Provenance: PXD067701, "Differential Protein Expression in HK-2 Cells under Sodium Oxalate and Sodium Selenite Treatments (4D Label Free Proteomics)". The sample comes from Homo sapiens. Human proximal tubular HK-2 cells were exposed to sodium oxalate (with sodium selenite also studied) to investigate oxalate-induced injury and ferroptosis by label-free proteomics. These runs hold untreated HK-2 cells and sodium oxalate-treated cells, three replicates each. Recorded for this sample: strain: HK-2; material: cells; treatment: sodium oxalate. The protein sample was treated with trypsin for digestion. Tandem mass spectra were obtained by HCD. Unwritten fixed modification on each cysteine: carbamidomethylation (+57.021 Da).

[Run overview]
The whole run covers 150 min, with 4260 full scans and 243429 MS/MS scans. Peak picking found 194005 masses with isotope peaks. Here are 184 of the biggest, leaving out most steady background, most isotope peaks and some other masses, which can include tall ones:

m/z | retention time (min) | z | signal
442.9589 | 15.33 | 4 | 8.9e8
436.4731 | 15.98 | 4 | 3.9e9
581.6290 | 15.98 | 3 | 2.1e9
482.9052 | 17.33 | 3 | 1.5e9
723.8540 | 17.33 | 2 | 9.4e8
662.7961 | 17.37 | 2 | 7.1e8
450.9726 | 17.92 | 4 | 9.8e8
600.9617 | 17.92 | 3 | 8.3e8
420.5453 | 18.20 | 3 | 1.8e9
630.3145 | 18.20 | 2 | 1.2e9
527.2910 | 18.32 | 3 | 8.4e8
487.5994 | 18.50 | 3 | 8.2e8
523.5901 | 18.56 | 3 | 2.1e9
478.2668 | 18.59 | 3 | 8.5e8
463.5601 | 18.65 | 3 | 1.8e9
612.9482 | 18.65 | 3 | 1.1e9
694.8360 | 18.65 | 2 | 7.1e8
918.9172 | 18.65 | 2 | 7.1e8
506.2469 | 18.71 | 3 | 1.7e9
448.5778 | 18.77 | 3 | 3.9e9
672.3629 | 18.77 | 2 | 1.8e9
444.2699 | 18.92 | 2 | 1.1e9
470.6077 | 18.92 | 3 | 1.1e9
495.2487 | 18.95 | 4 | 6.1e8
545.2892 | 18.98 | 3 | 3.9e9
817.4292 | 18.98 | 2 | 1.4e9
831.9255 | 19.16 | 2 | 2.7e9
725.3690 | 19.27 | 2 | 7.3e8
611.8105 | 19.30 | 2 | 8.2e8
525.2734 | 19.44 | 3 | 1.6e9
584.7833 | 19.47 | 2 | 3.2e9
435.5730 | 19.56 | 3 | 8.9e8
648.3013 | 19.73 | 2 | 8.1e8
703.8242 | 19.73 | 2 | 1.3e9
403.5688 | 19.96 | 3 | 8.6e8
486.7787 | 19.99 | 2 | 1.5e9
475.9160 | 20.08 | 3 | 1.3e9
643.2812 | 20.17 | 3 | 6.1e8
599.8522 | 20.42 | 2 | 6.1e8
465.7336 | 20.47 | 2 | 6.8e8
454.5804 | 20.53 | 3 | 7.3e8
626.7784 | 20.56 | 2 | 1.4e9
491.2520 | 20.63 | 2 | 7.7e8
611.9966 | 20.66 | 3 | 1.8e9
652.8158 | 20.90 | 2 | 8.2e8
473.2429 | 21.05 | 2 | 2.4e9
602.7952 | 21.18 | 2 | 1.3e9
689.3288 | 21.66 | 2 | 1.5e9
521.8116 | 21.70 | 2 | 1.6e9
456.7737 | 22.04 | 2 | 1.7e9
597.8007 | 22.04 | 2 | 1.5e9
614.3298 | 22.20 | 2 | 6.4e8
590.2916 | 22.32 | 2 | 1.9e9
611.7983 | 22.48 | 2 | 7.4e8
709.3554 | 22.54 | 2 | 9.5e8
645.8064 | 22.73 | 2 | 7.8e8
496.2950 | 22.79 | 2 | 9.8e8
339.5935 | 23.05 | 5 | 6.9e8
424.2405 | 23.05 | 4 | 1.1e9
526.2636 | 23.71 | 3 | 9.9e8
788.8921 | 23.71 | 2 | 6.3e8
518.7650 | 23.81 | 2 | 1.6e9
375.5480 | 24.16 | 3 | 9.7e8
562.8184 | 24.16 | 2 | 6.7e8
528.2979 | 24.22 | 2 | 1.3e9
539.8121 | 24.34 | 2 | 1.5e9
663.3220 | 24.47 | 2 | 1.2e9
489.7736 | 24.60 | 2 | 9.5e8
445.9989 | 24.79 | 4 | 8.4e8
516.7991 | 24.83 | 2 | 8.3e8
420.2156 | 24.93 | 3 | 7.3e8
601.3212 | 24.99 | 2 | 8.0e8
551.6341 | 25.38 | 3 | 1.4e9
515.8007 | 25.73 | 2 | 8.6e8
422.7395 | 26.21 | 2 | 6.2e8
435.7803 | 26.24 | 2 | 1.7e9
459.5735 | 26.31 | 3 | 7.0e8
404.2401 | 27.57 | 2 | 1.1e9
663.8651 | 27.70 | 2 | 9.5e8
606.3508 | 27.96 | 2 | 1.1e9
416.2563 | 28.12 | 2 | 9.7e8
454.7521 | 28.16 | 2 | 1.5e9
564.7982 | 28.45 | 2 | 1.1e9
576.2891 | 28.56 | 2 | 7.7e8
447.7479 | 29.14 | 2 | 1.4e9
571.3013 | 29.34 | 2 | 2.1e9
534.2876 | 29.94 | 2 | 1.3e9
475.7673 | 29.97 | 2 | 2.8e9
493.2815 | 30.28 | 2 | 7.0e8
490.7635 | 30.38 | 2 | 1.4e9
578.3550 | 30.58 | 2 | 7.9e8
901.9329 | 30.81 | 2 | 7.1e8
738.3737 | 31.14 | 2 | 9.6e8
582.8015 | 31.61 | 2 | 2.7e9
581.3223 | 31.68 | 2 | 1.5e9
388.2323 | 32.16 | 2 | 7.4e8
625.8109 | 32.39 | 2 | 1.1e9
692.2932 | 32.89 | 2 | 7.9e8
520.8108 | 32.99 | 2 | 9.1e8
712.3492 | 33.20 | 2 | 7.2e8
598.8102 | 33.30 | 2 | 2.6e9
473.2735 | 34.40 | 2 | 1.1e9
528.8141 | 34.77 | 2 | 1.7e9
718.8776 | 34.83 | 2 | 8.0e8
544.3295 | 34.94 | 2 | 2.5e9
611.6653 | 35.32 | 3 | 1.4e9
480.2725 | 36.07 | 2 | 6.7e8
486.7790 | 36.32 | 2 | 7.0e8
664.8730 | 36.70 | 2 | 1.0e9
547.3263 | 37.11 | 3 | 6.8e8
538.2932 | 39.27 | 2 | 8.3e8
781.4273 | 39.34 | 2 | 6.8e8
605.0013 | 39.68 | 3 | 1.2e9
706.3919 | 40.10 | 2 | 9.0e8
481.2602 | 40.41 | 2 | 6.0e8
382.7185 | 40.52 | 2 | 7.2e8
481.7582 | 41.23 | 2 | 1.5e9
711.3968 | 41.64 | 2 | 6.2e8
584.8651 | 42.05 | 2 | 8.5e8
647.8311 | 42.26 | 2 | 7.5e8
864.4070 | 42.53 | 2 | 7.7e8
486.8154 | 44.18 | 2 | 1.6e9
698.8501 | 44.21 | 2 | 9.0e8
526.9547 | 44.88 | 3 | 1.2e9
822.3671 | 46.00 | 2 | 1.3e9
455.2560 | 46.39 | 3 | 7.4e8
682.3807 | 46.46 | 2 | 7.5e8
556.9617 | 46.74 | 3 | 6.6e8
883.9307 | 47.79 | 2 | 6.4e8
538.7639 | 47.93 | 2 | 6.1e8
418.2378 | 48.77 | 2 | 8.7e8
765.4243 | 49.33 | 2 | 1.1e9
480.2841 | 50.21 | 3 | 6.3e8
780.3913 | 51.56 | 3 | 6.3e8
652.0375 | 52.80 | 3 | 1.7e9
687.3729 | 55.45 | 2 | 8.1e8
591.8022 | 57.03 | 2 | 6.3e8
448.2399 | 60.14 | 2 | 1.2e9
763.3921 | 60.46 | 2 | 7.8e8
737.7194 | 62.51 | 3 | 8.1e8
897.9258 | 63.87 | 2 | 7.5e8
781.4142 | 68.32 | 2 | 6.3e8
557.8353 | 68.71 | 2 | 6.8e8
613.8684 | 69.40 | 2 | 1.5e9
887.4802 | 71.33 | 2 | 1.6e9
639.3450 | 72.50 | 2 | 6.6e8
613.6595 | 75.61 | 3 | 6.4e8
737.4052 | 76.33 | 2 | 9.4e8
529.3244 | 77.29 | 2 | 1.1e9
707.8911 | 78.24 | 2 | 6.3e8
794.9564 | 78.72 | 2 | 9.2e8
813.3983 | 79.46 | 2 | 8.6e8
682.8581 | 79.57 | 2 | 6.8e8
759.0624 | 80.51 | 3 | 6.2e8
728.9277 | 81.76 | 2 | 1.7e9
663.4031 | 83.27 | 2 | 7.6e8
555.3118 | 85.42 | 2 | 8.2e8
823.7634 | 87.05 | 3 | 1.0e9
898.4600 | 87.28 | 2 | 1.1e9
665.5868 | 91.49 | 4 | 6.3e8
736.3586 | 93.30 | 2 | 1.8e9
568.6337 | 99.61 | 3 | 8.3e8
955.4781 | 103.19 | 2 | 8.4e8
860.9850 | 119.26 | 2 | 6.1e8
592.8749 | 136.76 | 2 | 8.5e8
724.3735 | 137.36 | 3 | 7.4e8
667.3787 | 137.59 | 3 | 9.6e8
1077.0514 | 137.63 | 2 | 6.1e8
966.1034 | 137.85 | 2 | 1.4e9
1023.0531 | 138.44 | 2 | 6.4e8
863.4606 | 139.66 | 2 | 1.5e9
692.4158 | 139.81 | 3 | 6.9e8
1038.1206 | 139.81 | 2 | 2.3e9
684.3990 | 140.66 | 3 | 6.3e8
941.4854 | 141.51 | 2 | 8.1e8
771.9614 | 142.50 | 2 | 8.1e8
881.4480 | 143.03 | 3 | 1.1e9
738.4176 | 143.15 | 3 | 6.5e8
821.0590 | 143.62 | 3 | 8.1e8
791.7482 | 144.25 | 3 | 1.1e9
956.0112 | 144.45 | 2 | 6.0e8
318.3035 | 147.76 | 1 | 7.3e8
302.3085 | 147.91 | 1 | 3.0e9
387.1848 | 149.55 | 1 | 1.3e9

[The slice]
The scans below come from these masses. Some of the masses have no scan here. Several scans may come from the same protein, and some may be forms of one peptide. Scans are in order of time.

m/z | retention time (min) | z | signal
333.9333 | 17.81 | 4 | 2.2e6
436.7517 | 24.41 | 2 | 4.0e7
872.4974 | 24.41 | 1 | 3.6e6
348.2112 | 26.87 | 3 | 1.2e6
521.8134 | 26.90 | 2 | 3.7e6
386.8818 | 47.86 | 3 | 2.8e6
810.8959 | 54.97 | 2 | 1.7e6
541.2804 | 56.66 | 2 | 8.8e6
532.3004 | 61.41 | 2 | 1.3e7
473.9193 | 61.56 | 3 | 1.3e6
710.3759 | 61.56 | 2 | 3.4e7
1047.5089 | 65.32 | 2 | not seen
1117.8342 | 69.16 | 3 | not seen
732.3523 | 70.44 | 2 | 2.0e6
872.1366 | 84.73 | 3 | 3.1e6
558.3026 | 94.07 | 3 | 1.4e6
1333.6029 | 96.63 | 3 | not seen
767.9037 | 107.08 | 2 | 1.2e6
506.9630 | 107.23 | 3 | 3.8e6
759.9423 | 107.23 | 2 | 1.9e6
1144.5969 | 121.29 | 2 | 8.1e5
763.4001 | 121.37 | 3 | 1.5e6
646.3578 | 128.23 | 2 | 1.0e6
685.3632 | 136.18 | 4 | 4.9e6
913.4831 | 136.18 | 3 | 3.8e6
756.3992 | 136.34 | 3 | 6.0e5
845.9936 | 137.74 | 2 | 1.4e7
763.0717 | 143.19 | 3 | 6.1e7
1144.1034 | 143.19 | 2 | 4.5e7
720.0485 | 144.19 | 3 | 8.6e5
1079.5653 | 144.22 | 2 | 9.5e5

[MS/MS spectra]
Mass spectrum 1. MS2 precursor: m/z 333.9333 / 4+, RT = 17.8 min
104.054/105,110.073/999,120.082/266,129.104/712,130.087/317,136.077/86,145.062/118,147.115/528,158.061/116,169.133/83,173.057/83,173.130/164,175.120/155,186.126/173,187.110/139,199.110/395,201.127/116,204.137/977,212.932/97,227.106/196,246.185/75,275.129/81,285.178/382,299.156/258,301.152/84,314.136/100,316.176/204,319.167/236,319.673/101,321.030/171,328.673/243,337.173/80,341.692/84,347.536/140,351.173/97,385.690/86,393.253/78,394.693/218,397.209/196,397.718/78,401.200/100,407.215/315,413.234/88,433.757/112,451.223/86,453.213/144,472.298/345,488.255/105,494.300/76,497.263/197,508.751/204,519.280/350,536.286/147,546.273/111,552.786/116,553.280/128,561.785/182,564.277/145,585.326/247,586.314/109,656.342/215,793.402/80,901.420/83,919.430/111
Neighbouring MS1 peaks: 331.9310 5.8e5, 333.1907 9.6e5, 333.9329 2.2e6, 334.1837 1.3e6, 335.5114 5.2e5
Candidate: LPESLHHSLDGK
Confidence: 0.99
From: Sulfhydryl oxidase 2 (QSOX2, Q6ZRP7)
What each peak is: immonium H = 110.073; y1-H2O+ = 129.104; y1-NH3+ = 130.087; int DG-CO = 145.062; y1+ = 147.115; int DG = 173.057; int SL-CO = 173.130; y2-H2O+ = 186.126; y2-NH3+ = 187.110; int PE-CO = 199.110; int SL = 201.127; y2+ = 204.137; int PE = 227.106; int HH = 275.129; b8+++ = 301.152; int PES = 314.136; y3+ = 319.167; y6-H2O++ = 319.673; y6++ = 328.673; y7++ = 397.209; y11+++ = 407.215; b8++ = 451.223; int HSLD = 453.213; y9-H2O++ = 488.255; y9++ = 497.263; y5+ = 519.280; y10-H2O++ = 552.786; y10-NH3++ = 553.280; y10++ = 561.785; y6+ = 656.342; y7+ = 793.402

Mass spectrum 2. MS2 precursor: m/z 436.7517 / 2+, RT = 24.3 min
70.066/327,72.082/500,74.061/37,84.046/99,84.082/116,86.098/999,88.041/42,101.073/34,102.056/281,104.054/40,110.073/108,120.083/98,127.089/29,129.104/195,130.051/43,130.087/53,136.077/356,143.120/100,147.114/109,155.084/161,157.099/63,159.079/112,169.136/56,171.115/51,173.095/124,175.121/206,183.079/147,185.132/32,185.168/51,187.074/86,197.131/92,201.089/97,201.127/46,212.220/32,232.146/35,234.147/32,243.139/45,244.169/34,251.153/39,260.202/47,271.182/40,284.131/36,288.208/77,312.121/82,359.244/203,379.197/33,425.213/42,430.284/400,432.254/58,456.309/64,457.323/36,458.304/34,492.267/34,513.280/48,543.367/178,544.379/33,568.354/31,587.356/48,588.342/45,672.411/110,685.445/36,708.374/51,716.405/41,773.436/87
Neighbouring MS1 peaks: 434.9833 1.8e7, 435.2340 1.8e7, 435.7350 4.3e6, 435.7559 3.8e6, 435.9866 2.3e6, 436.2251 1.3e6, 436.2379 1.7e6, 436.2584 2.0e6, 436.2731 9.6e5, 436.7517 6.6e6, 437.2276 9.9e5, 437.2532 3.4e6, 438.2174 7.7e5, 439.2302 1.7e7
Candidate: EAELAALR
Confidence: 0.99
From: Alpha-internexin (INA, Q16352)
What each peak is: immonium E-H2O = 84.046; immonium L/I = 86.098; a1+ = 102.056; a2+ = 173.095; y1+ = 175.121; b2-H2O+ = 183.079; int LA = 185.132; b2+ = 201.089; int EL = 243.139; y2-NH3+ = 271.182; y2+ = 288.208; b3-H2O+ = 312.121; y3+ = 359.244; b4-H2O+ = 425.213; y4+ = 430.284; y5+ = 543.367; y6+ = 672.411

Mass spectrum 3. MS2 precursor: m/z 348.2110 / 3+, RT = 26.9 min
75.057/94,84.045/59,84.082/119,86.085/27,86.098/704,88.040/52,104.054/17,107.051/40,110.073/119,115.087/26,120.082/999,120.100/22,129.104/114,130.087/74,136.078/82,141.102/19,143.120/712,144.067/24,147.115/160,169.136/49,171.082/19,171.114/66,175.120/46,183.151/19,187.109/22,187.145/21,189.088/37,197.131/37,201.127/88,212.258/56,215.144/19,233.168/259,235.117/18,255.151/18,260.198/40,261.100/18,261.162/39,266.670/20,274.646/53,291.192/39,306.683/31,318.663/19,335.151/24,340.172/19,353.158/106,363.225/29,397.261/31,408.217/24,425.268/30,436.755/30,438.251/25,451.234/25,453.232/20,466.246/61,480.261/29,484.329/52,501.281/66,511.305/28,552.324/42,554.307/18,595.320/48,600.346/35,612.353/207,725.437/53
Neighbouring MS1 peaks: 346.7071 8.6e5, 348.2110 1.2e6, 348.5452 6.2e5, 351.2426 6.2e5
Candidate: GIFLTNHIK
Confidence: 0.99
From: Sulfhydryl oxidase 2 (QSOX2, Q6ZRP7)
What each peak is: immonium K-NH3 = 84.082; immonium L/I = 86.098; immonium H = 110.073; immonium F = 120.082; y1-H2O+ = 129.104; y1-NH3+ = 130.087; a2+ = 143.120; y1+ = 147.115; b2+ = 171.114; int IF-CO = 233.168; y2+ = 260.198; int IF = 261.162; y5++ = 306.683; int TNH-H2O = 335.151; int TNH = 353.158; y6++ = 363.225; y3+ = 397.261; y7++ = 436.755; int LTNH = 466.246; y4+ = 511.305; y5-NH3+ = 595.320; y5+ = 612.353; y6+ = 725.437

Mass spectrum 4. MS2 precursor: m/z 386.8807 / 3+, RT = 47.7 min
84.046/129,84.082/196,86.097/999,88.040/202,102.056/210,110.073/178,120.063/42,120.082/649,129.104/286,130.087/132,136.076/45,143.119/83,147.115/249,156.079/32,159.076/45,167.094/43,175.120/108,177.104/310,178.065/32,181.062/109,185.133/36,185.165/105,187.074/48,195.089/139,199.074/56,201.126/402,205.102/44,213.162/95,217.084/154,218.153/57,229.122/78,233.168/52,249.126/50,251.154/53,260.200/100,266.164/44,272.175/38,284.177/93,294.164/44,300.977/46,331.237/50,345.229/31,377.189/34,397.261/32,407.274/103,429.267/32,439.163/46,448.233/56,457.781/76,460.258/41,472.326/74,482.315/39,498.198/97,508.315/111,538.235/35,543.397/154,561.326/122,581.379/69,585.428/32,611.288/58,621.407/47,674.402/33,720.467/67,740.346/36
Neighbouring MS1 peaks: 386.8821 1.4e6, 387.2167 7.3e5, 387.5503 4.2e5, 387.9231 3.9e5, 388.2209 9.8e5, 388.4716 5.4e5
Candidate: DEGHVLTFLK
Confidence: 0.99
From: Sulfhydryl oxidase 2 (QSOX2, Q6ZRP7)
What each peak is: immonium E-H2O = 84.046; immonium K-NH3 = 84.082; immonium L/I = 86.097; a1+ = 88.040; immonium E = 102.056; immonium H = 110.073; immonium F = 120.082; y1-H2O+ = 129.104; y1-NH3+ = 130.087; y1+ = 147.115; int GH-CO = 167.094; int VL-CO = 185.165; int EG = 187.074; int GH = 195.089; int VL = 213.162; a2+ = 217.084; int TF = 249.126; y2+ = 260.200; y3+ = 407.274; y7++ = 429.267; b4+ = 439.163; y8++ = 457.781; y4+ = 508.315; b5+ = 538.235; y5+ = 621.407; y6+ = 720.467

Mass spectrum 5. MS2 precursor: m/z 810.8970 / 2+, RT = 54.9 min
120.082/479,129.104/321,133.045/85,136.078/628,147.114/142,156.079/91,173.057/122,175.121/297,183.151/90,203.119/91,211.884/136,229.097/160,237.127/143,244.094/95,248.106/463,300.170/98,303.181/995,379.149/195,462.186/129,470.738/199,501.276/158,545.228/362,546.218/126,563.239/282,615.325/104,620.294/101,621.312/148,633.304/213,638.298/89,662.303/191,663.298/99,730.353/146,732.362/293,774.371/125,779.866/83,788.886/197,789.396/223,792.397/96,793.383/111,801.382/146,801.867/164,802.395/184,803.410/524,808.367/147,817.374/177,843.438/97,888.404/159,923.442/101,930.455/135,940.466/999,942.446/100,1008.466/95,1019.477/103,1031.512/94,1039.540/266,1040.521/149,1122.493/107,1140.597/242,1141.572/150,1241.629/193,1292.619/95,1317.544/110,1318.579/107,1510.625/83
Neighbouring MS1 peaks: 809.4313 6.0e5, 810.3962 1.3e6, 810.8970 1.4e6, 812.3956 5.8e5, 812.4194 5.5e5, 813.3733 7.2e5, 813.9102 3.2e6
Candidate: TTLCNTSLDNPTQR
Confidence: 0.99
From: ATP synthase mitochondrial F1 complex assembly factor 2 (ATPAF2, Q8N5M1)
What each peak is: immonium C(cam) = 133.045; y1+ = 175.121; y2+ = 303.181; y4+ = 501.276; y5+ = 615.325; y6+ = 730.353; precursor-H2O++ = 801.867; y7+ = 843.438; y8+ = 930.455; y9+ = 1031.512; b12+ = 1318.579

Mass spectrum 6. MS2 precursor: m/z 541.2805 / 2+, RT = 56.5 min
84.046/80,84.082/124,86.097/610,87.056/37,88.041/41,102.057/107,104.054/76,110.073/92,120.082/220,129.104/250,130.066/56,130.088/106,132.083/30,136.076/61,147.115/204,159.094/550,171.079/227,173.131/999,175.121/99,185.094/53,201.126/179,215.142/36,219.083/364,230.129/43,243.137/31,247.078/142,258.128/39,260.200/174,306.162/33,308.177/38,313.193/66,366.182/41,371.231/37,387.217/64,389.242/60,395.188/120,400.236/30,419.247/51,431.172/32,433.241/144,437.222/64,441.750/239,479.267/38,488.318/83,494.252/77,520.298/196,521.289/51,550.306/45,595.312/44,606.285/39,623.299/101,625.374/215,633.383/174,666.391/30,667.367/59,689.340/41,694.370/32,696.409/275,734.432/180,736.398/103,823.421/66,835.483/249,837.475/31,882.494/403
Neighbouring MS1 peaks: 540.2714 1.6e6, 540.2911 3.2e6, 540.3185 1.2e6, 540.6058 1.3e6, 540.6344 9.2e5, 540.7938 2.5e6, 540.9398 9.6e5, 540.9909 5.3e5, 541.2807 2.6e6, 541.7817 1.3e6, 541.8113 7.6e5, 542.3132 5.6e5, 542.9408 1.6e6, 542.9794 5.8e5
Candidate: DMTTLTIMR
Confidence: 0.99
From: 26S proteasome regulatory subunit 10B (PSMC6, P62333)
What each peak is: immonium L/I = 86.097; a1+ = 88.041; immonium M = 104.054; y1+ = 175.121; a2+ = 219.083; b2+ = 247.078; y2+ = 306.162; y3+ = 419.247; y4+ = 520.298; y5+ = 633.383; y6+ = 734.432; y7+ = 835.483

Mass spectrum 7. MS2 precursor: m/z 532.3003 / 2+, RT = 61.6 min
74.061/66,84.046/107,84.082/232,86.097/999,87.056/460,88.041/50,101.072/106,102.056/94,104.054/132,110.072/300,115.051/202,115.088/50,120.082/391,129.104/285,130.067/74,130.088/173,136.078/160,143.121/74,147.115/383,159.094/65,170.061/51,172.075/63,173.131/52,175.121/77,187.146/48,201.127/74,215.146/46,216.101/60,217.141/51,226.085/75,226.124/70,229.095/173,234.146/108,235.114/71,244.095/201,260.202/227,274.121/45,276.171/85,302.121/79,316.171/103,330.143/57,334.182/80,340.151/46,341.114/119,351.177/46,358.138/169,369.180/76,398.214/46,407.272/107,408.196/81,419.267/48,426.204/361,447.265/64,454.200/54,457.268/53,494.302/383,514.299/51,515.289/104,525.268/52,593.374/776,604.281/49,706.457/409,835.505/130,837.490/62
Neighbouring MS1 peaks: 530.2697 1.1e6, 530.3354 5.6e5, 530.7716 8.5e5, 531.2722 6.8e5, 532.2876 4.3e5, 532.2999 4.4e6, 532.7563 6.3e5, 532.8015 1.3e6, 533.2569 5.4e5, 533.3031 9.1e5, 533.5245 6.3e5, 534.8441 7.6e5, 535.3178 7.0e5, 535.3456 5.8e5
Candidate: GGNEIVSFLK
Confidence: 0.99
From: Dolichol-phosphate mannosyltransferase subunit 1 (DPM1, O60762)
What each peak is: immonium E-H2O = 84.046; immonium K-NH3 = 84.082; immonium L/I = 86.097; a2+ = 87.056; immonium E = 102.056; b2+ = 115.051; immonium F = 120.082; y1-H2O+ = 129.104; y1-NH3+ = 130.088; y1+ = 147.115; int GN = 172.075; int NE-CO = 216.101; int NE-H2O = 226.085; b3+ = 229.095; int NE = 244.095; y2+ = 260.202; int VSF-H2O = 316.171; a4+ = 330.143; int VSF = 334.182; b4-NH3+ = 341.114; b4+ = 358.138; y3+ = 407.272; int IVSF = 447.265; b5-NH3+ = 454.200; y4+ = 494.302; y5+ = 593.374; y6+ = 706.457; y7+ = 835.505

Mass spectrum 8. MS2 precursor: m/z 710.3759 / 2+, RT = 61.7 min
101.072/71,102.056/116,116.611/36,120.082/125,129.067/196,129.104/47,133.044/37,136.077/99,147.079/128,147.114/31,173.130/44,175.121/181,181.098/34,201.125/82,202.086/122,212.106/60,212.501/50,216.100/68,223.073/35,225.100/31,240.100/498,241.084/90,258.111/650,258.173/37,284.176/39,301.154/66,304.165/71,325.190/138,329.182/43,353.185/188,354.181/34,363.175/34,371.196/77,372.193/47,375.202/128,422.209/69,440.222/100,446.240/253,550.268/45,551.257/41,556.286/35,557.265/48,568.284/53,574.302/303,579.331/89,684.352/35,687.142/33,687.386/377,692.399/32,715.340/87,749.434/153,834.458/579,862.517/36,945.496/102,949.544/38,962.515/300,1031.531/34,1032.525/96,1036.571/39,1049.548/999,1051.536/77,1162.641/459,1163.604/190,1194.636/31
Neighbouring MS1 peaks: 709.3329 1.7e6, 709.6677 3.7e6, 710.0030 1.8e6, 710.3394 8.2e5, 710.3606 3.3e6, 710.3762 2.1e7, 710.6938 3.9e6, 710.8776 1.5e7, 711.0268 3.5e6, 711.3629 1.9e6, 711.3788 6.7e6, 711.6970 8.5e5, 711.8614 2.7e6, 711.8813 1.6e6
Candidate: EQISQFLQAAER
Confidence: 0.99
From: Transgelin-2 (TAGLN2, P37802)
What each peak is: immonium Q = 101.072; a1+ = 102.056; immonium F = 120.082; int IS-CO = 173.130; y1+ = 175.121; int IS = 201.125; int SQ = 216.100; b2-H2O+ = 240.100; b2-NH3+ = 241.084; b2+ = 258.111; y2+ = 304.165; b3-H2O+ = 353.185; b3+ = 371.196; y3+ = 375.202; b4-H2O+ = 440.222; y4+ = 446.240; y5-H2O+ = 556.286; b5-H2O+ = 568.284; y5+ = 574.302; y6+ = 687.386; y7+ = 834.458; y8-NH3+ = 945.496; y8+ = 962.515; y9-H2O+ = 1031.531; y9-NH3+ = 1032.525; y9+ = 1049.548; y10+ = 1162.641

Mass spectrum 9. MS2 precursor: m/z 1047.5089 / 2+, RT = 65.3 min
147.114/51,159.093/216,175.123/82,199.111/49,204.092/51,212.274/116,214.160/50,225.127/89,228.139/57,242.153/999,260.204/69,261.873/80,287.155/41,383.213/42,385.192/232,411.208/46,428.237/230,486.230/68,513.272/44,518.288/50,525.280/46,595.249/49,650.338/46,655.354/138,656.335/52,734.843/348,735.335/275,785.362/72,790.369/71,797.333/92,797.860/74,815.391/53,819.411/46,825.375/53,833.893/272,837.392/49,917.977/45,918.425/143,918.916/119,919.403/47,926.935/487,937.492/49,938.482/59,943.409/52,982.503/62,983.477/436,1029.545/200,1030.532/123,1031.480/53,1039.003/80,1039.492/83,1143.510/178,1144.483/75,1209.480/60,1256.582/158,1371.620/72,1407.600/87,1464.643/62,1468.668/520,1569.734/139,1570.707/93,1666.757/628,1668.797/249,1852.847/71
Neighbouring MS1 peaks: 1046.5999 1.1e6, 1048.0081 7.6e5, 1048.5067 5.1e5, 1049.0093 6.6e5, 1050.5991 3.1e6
Candidate: LQWPTPDLCPACHEEIK
Confidence: 0.99
From: Sulfhydryl oxidase 2 (QSOX2, Q6ZRP7)
What each peak is: y1+ = 147.114; immonium W = 159.093; int PT = 199.111; a2+ = 214.160; b2-NH3+ = 225.127; b2+ = 242.153; y2+ = 260.204; int WPT = 385.192; b3-NH3+ = 411.208; b3+ = 428.237; y4+ = 518.288; b4+ = 525.280; y5+ = 655.354; y12++ = 734.843; y13++ = 785.362; y6+ = 815.391; y14-NH3++ = 825.375; y14++ = 833.893; y15-NH3++ = 918.425; y15++ = 926.935; y8+ = 983.477; precursor-NH3++ = 1039.003; y9+ = 1143.510; y10+ = 1256.582; y11+ = 1371.620; y12+ = 1468.668; y13+ = 1569.734; y14+ = 1666.757; y15+ = 1852.847

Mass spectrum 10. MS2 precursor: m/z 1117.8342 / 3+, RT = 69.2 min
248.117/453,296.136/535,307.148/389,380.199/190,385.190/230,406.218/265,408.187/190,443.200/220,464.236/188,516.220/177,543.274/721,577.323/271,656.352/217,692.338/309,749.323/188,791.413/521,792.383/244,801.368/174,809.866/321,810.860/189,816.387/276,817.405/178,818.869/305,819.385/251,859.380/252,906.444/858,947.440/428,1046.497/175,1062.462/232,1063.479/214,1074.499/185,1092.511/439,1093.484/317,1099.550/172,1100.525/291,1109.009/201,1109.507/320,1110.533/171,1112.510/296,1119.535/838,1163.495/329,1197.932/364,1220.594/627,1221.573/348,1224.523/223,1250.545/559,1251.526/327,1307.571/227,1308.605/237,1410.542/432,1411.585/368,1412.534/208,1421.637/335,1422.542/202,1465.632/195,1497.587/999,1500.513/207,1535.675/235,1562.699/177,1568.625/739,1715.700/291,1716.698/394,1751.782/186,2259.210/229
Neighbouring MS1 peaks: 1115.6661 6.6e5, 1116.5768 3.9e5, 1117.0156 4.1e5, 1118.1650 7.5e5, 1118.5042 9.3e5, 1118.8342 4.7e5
Candidate: HSAPALDVDWQSNNTFASCSTDMCIHVCK
Confidence: 0.99
From: F-box-like/WD repeat-containing protein TBL1XR1 (TBL1XR1, Q9BZK7)
What each peak is: b3+ = 296.136; y2+ = 307.148; y3+ = 406.218; int WQSN = 516.220; y4+ = 543.274; y5+ = 656.352; b7+ = 692.338; b8+ = 791.413; b15-H2O++ = 809.866; y6+ = 816.387; b15++ = 818.869; b9+ = 906.444; y7+ = 947.440; y8+ = 1062.462; b10-H2O+ = 1074.499; b10+ = 1092.511; y9+ = 1163.495; b11+ = 1220.594; y10+ = 1250.545; y11+ = 1410.542; b13+ = 1421.637; y12+ = 1497.587; b14+ = 1535.675; y13+ = 1568.625; y14+ = 1715.700; y14+ isotope = 1716.698

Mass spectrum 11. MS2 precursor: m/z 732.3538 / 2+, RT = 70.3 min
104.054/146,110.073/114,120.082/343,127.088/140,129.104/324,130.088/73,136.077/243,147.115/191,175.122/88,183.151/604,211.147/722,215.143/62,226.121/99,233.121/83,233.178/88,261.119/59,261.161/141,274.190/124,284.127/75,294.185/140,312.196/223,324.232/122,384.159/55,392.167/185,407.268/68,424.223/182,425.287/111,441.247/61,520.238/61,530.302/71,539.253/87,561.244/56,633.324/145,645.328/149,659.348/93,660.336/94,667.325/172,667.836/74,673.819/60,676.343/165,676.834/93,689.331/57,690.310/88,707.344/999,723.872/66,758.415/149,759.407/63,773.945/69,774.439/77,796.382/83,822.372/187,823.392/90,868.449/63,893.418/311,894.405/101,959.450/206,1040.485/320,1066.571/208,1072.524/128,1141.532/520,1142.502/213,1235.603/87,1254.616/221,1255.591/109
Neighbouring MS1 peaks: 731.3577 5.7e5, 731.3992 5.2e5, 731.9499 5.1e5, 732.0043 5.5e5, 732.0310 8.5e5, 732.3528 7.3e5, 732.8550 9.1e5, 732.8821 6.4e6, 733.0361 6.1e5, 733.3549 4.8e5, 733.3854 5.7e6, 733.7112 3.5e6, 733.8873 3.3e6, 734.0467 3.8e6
Candidate: no peptide assigned

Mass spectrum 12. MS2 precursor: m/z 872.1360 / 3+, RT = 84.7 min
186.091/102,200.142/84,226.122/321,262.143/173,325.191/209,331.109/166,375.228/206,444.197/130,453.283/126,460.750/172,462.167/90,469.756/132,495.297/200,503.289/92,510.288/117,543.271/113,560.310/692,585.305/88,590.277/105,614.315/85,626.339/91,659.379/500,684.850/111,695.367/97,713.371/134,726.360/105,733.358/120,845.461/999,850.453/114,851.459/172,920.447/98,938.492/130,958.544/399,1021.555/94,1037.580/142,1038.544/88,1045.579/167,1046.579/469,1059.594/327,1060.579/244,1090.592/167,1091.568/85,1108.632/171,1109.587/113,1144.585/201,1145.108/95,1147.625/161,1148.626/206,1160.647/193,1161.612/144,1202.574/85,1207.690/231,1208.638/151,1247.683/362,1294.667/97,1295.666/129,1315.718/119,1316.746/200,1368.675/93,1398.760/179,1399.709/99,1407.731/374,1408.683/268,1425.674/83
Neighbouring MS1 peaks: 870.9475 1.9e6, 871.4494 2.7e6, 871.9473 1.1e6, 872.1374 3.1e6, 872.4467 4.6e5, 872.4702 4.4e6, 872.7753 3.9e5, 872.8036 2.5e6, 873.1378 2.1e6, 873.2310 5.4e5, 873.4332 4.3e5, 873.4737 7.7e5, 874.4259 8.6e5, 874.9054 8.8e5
Candidate: GLPQVKPETASVCSTTLWVGQLDK
Confidence: 0.99
From: SR-related and CTD-associated factor 4 (SCAF4, O95104)
What each peak is: int GQ = 186.091; int PQ = 226.122; y2+ = 262.143; int PQV = 325.191; y3+ = 375.228; b5+ = 495.297; y4+ = 503.289; y5+ = 560.310; y6+ = 659.379; y7+ = 845.461; y8+ = 958.544; y9+ = 1059.594; b11-H2O+ = 1090.592; y10+ = 1160.647; b12+ = 1207.690; y11+ = 1247.683

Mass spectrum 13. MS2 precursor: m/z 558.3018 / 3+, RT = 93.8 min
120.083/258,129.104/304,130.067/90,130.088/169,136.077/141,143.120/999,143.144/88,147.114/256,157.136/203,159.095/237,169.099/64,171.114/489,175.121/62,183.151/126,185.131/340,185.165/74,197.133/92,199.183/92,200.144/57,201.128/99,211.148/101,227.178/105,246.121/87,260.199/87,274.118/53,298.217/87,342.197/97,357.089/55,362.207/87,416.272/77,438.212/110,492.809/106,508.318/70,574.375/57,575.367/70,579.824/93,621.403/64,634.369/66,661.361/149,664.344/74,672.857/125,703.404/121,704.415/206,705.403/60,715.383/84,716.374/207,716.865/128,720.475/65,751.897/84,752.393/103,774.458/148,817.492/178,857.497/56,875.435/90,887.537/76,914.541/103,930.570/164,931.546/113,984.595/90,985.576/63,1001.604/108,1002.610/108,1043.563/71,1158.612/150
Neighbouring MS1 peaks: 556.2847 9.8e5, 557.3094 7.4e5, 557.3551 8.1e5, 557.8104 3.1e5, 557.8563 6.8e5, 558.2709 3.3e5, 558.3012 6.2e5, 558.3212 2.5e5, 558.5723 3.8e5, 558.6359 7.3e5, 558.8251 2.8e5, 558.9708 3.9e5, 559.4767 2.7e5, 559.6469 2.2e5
Against scan 4, the neutral mass is about 514.26 Da heavier. Recurring here: scan 4's y1+, y2+, y4+, y5+ and y6+.
Candidate: GLASWDEGHVLTFLK
Confidence: 0.99
From: Sulfhydryl oxidase 2 (QSOX2, Q6ZRP7)
What each peak is: immonium F = 120.083; y1-H2O+ = 129.104; y1-NH3+ = 130.088; a2+ = 143.120; y1+ = 147.114; immonium W = 159.095; b2+ = 171.114; y2+ = 260.199; y4+ = 508.318; y5+ = 621.403; y11-NH3++ = 664.344; y11++ = 672.857; y12++ = 716.374; y6+ = 720.475; y13++ = 751.897; y13++ isotope = 752.393

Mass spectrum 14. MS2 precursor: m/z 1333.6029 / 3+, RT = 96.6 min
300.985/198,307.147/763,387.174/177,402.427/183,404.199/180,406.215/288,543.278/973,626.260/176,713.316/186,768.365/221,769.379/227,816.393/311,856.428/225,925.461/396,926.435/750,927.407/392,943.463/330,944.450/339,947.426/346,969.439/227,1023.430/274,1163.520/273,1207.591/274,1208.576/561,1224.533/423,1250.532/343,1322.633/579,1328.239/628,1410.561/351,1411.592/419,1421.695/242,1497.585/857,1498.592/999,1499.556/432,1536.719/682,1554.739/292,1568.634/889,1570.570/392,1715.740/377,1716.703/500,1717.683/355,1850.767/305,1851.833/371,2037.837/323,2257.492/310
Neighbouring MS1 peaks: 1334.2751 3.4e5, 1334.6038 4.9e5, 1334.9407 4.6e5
Compared with scan 10, this peptide measures about 647.31 Da heavier. The peaks in common include scan 10's y4+, y6+, y7+, y9+, y10+, y11+, y12+ and y13+. Shifted by that mass: scan 10's b3+ to 943.463 (b8+ here).
Candidate: QQFPFHSAPALDVDWQSNNTFASCSTDMCIHVCK
Confidence: 0.90
From: F-box-like/WD repeat-containing protein TBL1XR1 (TBL1XR1, Q9BZK7)
What each peak is: y2+ = 307.147; b3-NH3+ = 387.174; b3+ = 404.199; y3+ = 406.215; y4+ = 543.278; b14-H2O++ = 768.365; y6+ = 816.393; b16-H2O++ = 925.461; b8-NH3+ = 926.435; b8+ = 943.463; y7+ = 947.426; b17-NH3++ = 969.439; y9+ = 1163.520; b11-NH3+ = 1207.591; y10+ = 1250.532; b12-NH3+ = 1322.633; y11+ = 1410.561; b13-NH3+ = 1421.695; y12+ = 1497.585; y12+ isotope = 1498.592; b14-NH3+ = 1536.719; y13+ = 1568.634; y14+ = 1715.740

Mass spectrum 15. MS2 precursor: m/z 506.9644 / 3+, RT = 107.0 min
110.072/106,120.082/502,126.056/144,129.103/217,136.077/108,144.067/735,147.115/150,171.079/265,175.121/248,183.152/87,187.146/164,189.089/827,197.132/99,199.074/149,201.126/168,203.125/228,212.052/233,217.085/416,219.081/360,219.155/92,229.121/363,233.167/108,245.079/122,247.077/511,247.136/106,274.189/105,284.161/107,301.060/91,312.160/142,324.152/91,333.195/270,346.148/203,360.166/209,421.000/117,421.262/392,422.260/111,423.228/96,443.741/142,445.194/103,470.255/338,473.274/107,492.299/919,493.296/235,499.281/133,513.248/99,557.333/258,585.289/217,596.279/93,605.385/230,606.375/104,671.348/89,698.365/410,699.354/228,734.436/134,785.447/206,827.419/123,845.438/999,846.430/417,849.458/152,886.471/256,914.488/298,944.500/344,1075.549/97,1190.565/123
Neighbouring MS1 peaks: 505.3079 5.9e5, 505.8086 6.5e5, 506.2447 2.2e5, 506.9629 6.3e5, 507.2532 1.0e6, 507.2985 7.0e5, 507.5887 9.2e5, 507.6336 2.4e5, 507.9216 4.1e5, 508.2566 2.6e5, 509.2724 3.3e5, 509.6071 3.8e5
Candidate: KVESLLDELAFVR
Confidence: 0.99
From: Alpha-internexin (INA, Q16352)
What each peak is: immonium F = 120.082; y1+ = 175.121; y2+ = 274.189; y3+ = 421.262; y4+ = 492.299; b5+ = 557.333; y5+ = 605.385; y6+ = 734.436; b7+ = 785.447; y7+ = 849.458; b8+ = 914.488
Likely co-fragmented peptide: KYDVDTLDMVFLDHWK, charge 4, m/z 507.01; its peaks: y1+ = 147.115; y2+ = 333.195; y3+ = 470.255; y5+ = 698.365; y6+ = 845.438; y8+ = 1075.549

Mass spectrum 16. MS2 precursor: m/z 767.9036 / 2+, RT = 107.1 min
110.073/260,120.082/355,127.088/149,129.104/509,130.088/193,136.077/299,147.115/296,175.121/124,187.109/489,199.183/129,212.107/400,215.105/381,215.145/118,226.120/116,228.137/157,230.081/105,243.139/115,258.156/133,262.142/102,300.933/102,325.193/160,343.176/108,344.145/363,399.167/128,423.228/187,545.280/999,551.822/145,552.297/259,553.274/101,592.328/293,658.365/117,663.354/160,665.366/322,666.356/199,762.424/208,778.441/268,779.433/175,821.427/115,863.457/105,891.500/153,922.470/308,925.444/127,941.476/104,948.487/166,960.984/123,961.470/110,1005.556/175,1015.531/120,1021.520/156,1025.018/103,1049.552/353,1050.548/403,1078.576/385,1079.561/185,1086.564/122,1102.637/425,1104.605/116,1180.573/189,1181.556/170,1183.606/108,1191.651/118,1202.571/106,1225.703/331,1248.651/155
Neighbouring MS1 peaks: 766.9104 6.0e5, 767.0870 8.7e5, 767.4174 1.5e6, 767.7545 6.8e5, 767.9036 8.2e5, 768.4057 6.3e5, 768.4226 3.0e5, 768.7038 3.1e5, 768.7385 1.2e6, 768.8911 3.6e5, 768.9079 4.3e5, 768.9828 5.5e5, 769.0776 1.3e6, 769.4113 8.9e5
Candidate: DVELGVTYIPWDK
Confidence: 0.99
From: SR-related and CTD-associated factor 4 (SCAF4, O95104)
What each peak is: y1-H2O+ = 129.104; y1-NH3+ = 130.088; immonium Y = 136.077; y1+ = 147.115; a2+ = 187.109; b2+ = 215.105; y2+ = 262.142; b3+ = 344.145; y4+ = 545.280; y5+ = 658.365; y6+ = 821.427; y7+ = 922.470; y9+ = 1078.576; y10+ = 1191.651

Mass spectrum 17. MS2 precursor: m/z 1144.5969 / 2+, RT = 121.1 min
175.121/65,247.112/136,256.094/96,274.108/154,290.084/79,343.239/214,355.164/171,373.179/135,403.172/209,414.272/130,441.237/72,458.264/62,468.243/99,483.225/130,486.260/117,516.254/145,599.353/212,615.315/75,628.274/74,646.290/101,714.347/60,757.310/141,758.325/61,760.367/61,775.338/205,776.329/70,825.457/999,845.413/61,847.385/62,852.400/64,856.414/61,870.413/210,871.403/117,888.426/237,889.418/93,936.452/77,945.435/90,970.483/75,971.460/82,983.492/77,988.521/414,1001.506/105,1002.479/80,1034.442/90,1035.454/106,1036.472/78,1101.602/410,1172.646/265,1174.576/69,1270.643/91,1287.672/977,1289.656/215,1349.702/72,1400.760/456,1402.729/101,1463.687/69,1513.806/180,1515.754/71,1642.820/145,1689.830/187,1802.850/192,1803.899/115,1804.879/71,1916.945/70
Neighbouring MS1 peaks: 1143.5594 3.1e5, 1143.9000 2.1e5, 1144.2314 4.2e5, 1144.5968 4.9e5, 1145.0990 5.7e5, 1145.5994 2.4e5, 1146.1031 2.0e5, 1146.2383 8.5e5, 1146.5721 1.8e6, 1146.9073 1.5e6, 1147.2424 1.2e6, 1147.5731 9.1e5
Candidate: DGTVLCELIN[Deamidated]ALYPEGQAPVK
Confidence: 0.99
From: Transgelin-2 (TAGLN2, P37802)
What each peak is: b3-H2O+ = 256.094; b3+ = 274.108; int CE = 290.084; y3+ = 343.239; b4-H2O+ = 355.164; b4+ = 373.179; int LCE = 403.172; y4+ = 414.272; a5+ = 458.264; b5-H2O+ = 468.243; int PEGQA = 483.225; b5+ = 486.260; int LCEL = 516.254; y6+ = 599.353; b6-H2O+ = 628.274; b6+ = 646.290; b7-H2O+ = 757.310; b7+ = 775.338; y8+ = 825.457; b8-H2O+ = 870.413; b8+ = 888.426; b9-H2O+ = 983.492; y9+ = 988.521; b9+ = 1001.506; y10+ = 1101.602; y11+ = 1172.646; y12-NH3+ = 1270.643; y12+ = 1287.672; y13+ = 1400.760; b15+ = 1689.830

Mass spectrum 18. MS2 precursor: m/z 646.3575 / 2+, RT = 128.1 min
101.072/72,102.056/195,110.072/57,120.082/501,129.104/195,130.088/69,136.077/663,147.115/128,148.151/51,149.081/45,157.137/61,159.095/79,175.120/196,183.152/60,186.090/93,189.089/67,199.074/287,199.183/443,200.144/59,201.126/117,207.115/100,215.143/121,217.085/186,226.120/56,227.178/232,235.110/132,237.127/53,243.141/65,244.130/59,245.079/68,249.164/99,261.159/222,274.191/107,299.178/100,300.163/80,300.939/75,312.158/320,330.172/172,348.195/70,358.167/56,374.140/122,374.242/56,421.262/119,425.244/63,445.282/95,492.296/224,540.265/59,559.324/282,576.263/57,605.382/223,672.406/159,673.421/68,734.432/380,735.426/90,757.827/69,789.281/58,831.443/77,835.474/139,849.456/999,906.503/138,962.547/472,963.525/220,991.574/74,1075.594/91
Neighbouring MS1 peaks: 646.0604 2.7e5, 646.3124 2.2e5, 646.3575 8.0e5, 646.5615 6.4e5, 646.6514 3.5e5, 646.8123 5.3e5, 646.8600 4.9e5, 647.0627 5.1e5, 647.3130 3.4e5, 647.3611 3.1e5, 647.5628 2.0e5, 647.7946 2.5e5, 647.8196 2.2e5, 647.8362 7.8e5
Relative to scan 15, this peptide measures about 227.17 Da lighter. The peaks in common include that scan's y1+, y2+, y3+, y4+, y5+, y6+ and y7+.
Candidate: ESLLDELAFVR
Confidence: 0.99
From: Alpha-internexin (INA, Q16352)
What each peak is: a1+ = 102.056; immonium F = 120.082; y1+ = 175.120; a2+ = 189.089; b2-H2O+ = 199.074; int LL-CO = 199.183; int SL = 201.126; b2+ = 217.085; int LL = 227.178; int DE = 245.079; y2+ = 274.191; b3-H2O+ = 312.158; b3+ = 330.172; int LDE = 358.167; y3+ = 421.262; b4-H2O+ = 425.244; y4+ = 492.296; b5-H2O+ = 540.265; y5+ = 605.382; y6+ = 734.432; y7-H2O+ = 831.443; y7+ = 849.456; y8+ = 962.547

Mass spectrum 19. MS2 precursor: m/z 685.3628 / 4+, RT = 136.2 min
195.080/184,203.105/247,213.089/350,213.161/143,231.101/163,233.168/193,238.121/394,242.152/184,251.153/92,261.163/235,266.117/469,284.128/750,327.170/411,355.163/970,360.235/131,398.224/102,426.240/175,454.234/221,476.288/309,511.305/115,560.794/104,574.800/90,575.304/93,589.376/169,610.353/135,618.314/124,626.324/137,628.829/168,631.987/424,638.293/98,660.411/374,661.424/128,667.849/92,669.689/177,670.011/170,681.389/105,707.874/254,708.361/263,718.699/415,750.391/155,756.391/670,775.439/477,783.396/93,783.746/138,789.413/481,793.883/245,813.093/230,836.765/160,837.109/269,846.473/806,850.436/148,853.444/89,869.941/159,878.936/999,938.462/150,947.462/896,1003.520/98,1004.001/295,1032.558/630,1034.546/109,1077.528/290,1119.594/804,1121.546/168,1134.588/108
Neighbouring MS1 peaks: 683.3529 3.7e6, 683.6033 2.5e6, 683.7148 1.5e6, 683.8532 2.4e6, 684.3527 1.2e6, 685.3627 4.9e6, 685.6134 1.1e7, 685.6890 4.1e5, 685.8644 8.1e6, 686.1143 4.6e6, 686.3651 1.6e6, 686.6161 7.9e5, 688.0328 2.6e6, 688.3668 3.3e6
Candidate: ETAAVIFLHGLGDTGHSWADALSTIR
Confidence: 0.99
From: Acyl-protein thioesterase 2 (LYPLA2, O95372)
What each peak is: a2+ = 203.105; b2-H2O+ = 213.089; int VI = 213.161; b2+ = 231.101; int IF-CO = 233.168; int AAV = 242.152; int LH = 251.153; int IF = 261.163; b3-H2O+ = 284.128; b4-H2O+ = 355.163; int FLH = 398.224; b5-H2O+ = 454.234; y4+ = 476.288; int IFLH = 511.305; y5+ = 589.376; y11++ = 628.829; y18+++ = 631.987; y6+ = 660.411; y19+++ = 669.689; y13++ = 707.874; y20+++ = 718.699; y21+++ = 756.391; y7+ = 775.439; y22+++ = 789.413; y15++ = 793.883; y23+++ = 813.093; y24+++ = 836.765; y8+ = 846.473; y16++ = 850.436; y17-H2O++ = 869.941; y17++ = 878.936; y18-H2O++ = 938.462; y18++ = 947.462; y19++ = 1004.001; y9+ = 1032.558; y20++ = 1077.528; y10+ = 1119.594

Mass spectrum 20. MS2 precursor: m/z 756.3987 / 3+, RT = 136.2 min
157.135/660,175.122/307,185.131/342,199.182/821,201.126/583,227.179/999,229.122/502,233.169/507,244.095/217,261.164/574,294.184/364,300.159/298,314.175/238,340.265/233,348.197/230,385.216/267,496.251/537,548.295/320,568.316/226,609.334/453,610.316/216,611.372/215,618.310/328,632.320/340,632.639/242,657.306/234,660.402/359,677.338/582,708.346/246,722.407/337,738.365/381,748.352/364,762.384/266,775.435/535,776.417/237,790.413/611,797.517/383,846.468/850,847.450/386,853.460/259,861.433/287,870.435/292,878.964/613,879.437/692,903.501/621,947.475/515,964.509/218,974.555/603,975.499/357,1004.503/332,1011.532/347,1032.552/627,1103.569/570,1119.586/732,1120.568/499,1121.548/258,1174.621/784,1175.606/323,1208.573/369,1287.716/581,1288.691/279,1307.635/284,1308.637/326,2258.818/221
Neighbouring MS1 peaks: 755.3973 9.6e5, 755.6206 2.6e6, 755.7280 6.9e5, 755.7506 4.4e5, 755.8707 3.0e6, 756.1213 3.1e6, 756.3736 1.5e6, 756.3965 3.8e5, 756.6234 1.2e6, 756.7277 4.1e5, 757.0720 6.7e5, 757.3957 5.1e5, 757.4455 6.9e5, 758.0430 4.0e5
Against scan 19, the neutral mass is about 471.25 Da lighter. The peaks in common include scan 19's y6+, y7+, y8+, y9+, y10+ and y18++.
Candidate: IFLHGLGDTGHSWADALSTIR
Confidence: 0.99
From: Acyl-protein thioesterase 2 (LYPLA2, O95372)
What each peak is: y1+ = 175.122; a2+ = 233.169; b2+ = 261.164; int DAL = 300.159; b5+ = 568.316; b12++ = 618.310; y6+ = 660.402; y7+ = 775.435; y8+ = 846.468; b8+ = 853.460; y17-NH3++ = 870.435; y18++ = 947.475; b10+ = 1011.532; y9+ = 1032.552; y10+ = 1119.586

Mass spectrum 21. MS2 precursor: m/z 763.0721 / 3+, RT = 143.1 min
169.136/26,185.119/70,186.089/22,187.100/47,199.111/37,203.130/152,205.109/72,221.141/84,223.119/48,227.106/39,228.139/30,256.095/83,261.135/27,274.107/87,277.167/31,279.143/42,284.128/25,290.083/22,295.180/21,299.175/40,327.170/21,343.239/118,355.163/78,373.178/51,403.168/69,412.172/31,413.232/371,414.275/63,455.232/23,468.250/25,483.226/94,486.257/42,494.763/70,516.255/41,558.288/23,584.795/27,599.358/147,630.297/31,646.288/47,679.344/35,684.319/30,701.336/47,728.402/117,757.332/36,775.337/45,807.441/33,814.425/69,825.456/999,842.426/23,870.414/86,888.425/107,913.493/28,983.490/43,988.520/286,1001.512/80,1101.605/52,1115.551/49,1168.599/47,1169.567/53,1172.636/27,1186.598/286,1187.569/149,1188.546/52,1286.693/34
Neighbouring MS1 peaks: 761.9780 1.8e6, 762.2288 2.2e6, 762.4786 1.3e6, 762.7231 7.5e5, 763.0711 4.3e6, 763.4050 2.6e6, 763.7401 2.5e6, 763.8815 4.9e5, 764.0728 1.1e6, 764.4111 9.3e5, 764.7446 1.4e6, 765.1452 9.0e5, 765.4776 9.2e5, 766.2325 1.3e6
Relative to scan 17, this peptide measures about 0.98 Da lighter. The peaks in common include that scan's b9+, y3+, y4+, y6+, y8+, y9+, y10+ and y11+. Moved by the same mass: scan 17's y12+ to 1286.693.
Candidate: DGTVLCELINALYPEGQAPVK
Confidence: 0.99
From: Transgelin-2 (TAGLN2, P37802)
What each peak is: int NA = 186.089; int PE-CO = 199.111; int PE = 227.106; int IN = 228.139; b3-H2O+ = 256.095; b3+ = 274.107; int PEG = 284.128; int CE = 290.083; int INA = 299.175; y3+ = 343.239; b4-H2O+ = 355.163; b4+ = 373.178; int LCE = 403.168; y8++ = 413.232; y4+ = 414.275; b5-H2O+ = 468.250; int PEGQA = 483.226; b5+ = 486.257; y9++ = 494.763; int LCEL = 516.255; y6+ = 599.358; b6+ = 646.288; y7+ = 728.402; b7-H2O+ = 757.332; b7+ = 775.337; y8-H2O+ = 807.441; y8+ = 825.456; b8-H2O+ = 870.414; b8+ = 888.425; b9-H2O+ = 983.490; y9+ = 988.520; b9+ = 1001.512; y10+ = 1101.605; b10+ = 1115.551; b11-NH3+ = 1169.567; y11+ = 1172.636; b11+ = 1186.598; y12+ = 1286.693

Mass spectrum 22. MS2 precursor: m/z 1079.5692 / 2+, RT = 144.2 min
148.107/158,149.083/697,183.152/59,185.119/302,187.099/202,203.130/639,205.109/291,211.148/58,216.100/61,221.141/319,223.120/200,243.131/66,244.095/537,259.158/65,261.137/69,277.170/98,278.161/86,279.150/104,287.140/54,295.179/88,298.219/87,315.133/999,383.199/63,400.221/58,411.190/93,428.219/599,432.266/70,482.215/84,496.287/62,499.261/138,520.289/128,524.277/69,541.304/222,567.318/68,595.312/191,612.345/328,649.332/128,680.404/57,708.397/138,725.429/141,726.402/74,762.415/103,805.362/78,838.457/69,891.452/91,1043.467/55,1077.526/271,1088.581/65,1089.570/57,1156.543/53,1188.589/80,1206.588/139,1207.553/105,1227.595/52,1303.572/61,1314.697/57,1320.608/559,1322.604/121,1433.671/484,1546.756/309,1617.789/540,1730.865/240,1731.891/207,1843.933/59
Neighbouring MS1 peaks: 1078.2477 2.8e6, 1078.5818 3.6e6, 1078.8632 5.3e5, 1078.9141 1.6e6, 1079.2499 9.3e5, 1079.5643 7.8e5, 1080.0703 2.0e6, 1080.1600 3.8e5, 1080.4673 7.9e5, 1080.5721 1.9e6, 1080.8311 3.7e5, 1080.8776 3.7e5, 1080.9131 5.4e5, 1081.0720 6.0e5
Candidate: NEALIALLNEGEELEELMK
Confidence: 0.99
From: Plastin-1 (PLS1, Q14651)
What each peak is: a2+ = 216.100; b2+ = 244.095; y2+ = 278.161; a3+ = 287.140; b3+ = 315.133; a4+ = 400.221; b4-NH3+ = 411.190; b4+ = 428.219; y4+ = 520.289; b5-NH3+ = 524.277; b5+ = 541.304; b6-NH3+ = 595.312; b6+ = 612.345; y5+ = 649.332; b7-NH3+ = 708.397; b7+ = 725.429; y6+ = 762.415; y7+ = 891.452; y9+ = 1077.526; y10+ = 1206.588; y11-NH3+ = 1303.572; y11+ = 1320.608; y12+ = 1433.671; y13+ = 1546.756; y14+ = 1617.789

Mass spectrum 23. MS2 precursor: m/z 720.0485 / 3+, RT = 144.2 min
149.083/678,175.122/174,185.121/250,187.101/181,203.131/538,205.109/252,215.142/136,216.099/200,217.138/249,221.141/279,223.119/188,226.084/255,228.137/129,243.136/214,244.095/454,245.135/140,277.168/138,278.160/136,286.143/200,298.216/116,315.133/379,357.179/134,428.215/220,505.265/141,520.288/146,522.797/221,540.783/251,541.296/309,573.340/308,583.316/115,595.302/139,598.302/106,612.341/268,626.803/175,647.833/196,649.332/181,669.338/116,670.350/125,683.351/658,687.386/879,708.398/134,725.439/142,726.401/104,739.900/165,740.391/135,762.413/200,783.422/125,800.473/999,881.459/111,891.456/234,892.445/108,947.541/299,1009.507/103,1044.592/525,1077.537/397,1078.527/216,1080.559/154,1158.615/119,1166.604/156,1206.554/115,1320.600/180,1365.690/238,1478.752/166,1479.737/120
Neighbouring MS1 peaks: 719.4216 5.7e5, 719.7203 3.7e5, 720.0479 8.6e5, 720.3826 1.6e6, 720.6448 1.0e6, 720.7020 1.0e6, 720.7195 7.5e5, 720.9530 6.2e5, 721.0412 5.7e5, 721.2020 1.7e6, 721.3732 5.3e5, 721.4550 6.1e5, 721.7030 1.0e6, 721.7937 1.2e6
The same neutral mass as scan 22, at another charge and at about the same time. The peaks in common include scan 22's b7+, y2+, y4+, y5+, y6+, y7+, y9+ and y11+.
Candidate: NEALIALLNEGEELEELMK
Confidence: 0.99
From: Plastin-1 (PLS1, Q14651)
What each peak is: a2+ = 216.099; b2-H2O+ = 226.084; b2+ = 244.095; y2+ = 278.160; int ALI = 298.216; b3+ = 315.133; int LNE = 357.179; b4+ = 428.215; y4+ = 520.288; b5+ = 541.296; b6-NH3+ = 595.302; b6+ = 612.341; y5+ = 649.332; b7-NH3+ = 708.398; b7+ = 725.439; y6+ = 762.413; y7+ = 891.456; y9+ = 1077.537; y10+ = 1206.554; y11+ = 1320.600
Likely co-fragmented peptide: LGDPAEYAHLVQAIIENPFLNGEVIR, charge 4, m/z 720.40; its peaks: y1+ = 175.122; b3+ = 286.143; y5+ = 573.340; y6+ = 687.386; y7+ = 800.473; y8+ = 947.541; y9+ = 1044.592; b13+ = 1365.690

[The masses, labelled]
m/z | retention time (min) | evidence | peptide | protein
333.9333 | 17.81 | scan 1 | LPESLHHSLDGK | QSOX2
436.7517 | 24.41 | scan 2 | EAELAALR | INA
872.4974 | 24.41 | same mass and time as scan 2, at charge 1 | EAELAALR | INA
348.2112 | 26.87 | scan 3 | GIFLTNHIK | QSOX2
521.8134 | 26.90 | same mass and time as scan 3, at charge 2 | GIFLTNHIK | QSOX2
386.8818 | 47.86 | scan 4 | DEGHVLTFLK | QSOX2
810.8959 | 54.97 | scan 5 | TTLCNTSLDNPTQR | ATPAF2
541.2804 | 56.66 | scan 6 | DMTTLTIMR | PSMC6
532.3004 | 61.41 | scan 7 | GGNEIVSFLK | DPM1
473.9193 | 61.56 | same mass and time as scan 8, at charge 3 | EQISQFLQAAER | TAGLN2
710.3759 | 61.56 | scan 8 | EQISQFLQAAER | TAGLN2
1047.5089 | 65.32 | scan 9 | LQWPTPDLCPACHEEIK | QSOX2
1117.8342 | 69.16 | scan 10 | HSAPALDVDWQSNNTFASCSTDMCIHVCK | TBL1XR1
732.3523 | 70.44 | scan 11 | unassigned | -
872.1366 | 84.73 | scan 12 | GLPQVKPETASVCSTTLWVGQLDK | SCAF4
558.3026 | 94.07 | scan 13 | GLASWDEGHVLTFLK | QSOX2
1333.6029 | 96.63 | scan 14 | QQFPFHSAPALDVDWQSNNTFASCSTDMCIHVCK | TBL1XR1
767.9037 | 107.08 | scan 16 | DVELGVTYIPWDK | SCAF4
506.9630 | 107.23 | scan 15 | KVESLLDELAFVR | INA
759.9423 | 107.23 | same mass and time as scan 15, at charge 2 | KVESLLDELAFVR | INA
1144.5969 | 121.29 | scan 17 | DGTVLCELIN[Deamidated]ALYPEGQAPVK | TAGLN2
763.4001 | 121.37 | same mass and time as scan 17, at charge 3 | DGTVLCELIN[Deamidated]ALYPEGQAPVK | TAGLN2
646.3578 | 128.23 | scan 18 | ESLLDELAFVR | INA
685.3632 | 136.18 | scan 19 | ETAAVIFLHGLGDTGHSWADALSTIR | LYPLA2
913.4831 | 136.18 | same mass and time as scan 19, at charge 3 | ETAAVIFLHGLGDTGHSWADALSTIR | LYPLA2
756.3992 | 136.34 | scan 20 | IFLHGLGDTGHSWADALSTIR | LYPLA2
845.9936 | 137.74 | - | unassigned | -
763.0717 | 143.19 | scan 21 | DGTVLCELINALYPEGQAPVK | TAGLN2
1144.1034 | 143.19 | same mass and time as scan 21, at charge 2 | DGTVLCELINALYPEGQAPVK | TAGLN2
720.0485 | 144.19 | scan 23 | NEALIALLNEGEELEELMK | PLS1
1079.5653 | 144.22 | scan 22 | NEALIALLNEGEELEELMK | PLS1

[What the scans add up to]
- Scans 1, 3, 4, 9 and 13: 5 peptides of Sulfhydryl oxidase 2 (QSOX2, Q6ZRP7). These scans cover residues 406-414, 528-559 and 621-632 of its 698 residues.
- Scans 2, 15 and 18: 3 peptides of Alpha-internexin (INA, Q16352). These scans cover residues 123-130 and 216-228 of its 499 residues.
- Scans 8, 17 and 21: 2 peptides of Transgelin-2 (TAGLN2, P37802). These scans cover residues 58-78 and 91-102 of its 199 residues.
- Scans 10 and 14: 2 peptides of F-box-like/WD repeat-containing protein TBL1XR1 (TBL1XR1, Q9BZK7). These scans cover residues 302-335 of its 514 residues.
- Scans 12 and 16: 2 peptides of SR-related and CTD-associated factor 4 (SCAF4, O95104). These scans cover residues 494-517 and 594-606 of its 1147 residues.
- Scans 19 and 20: 2 peptides of Acyl-protein thioesterase 2 (LYPLA2, O95372). These scans cover residues 23-48 of its 231 residues.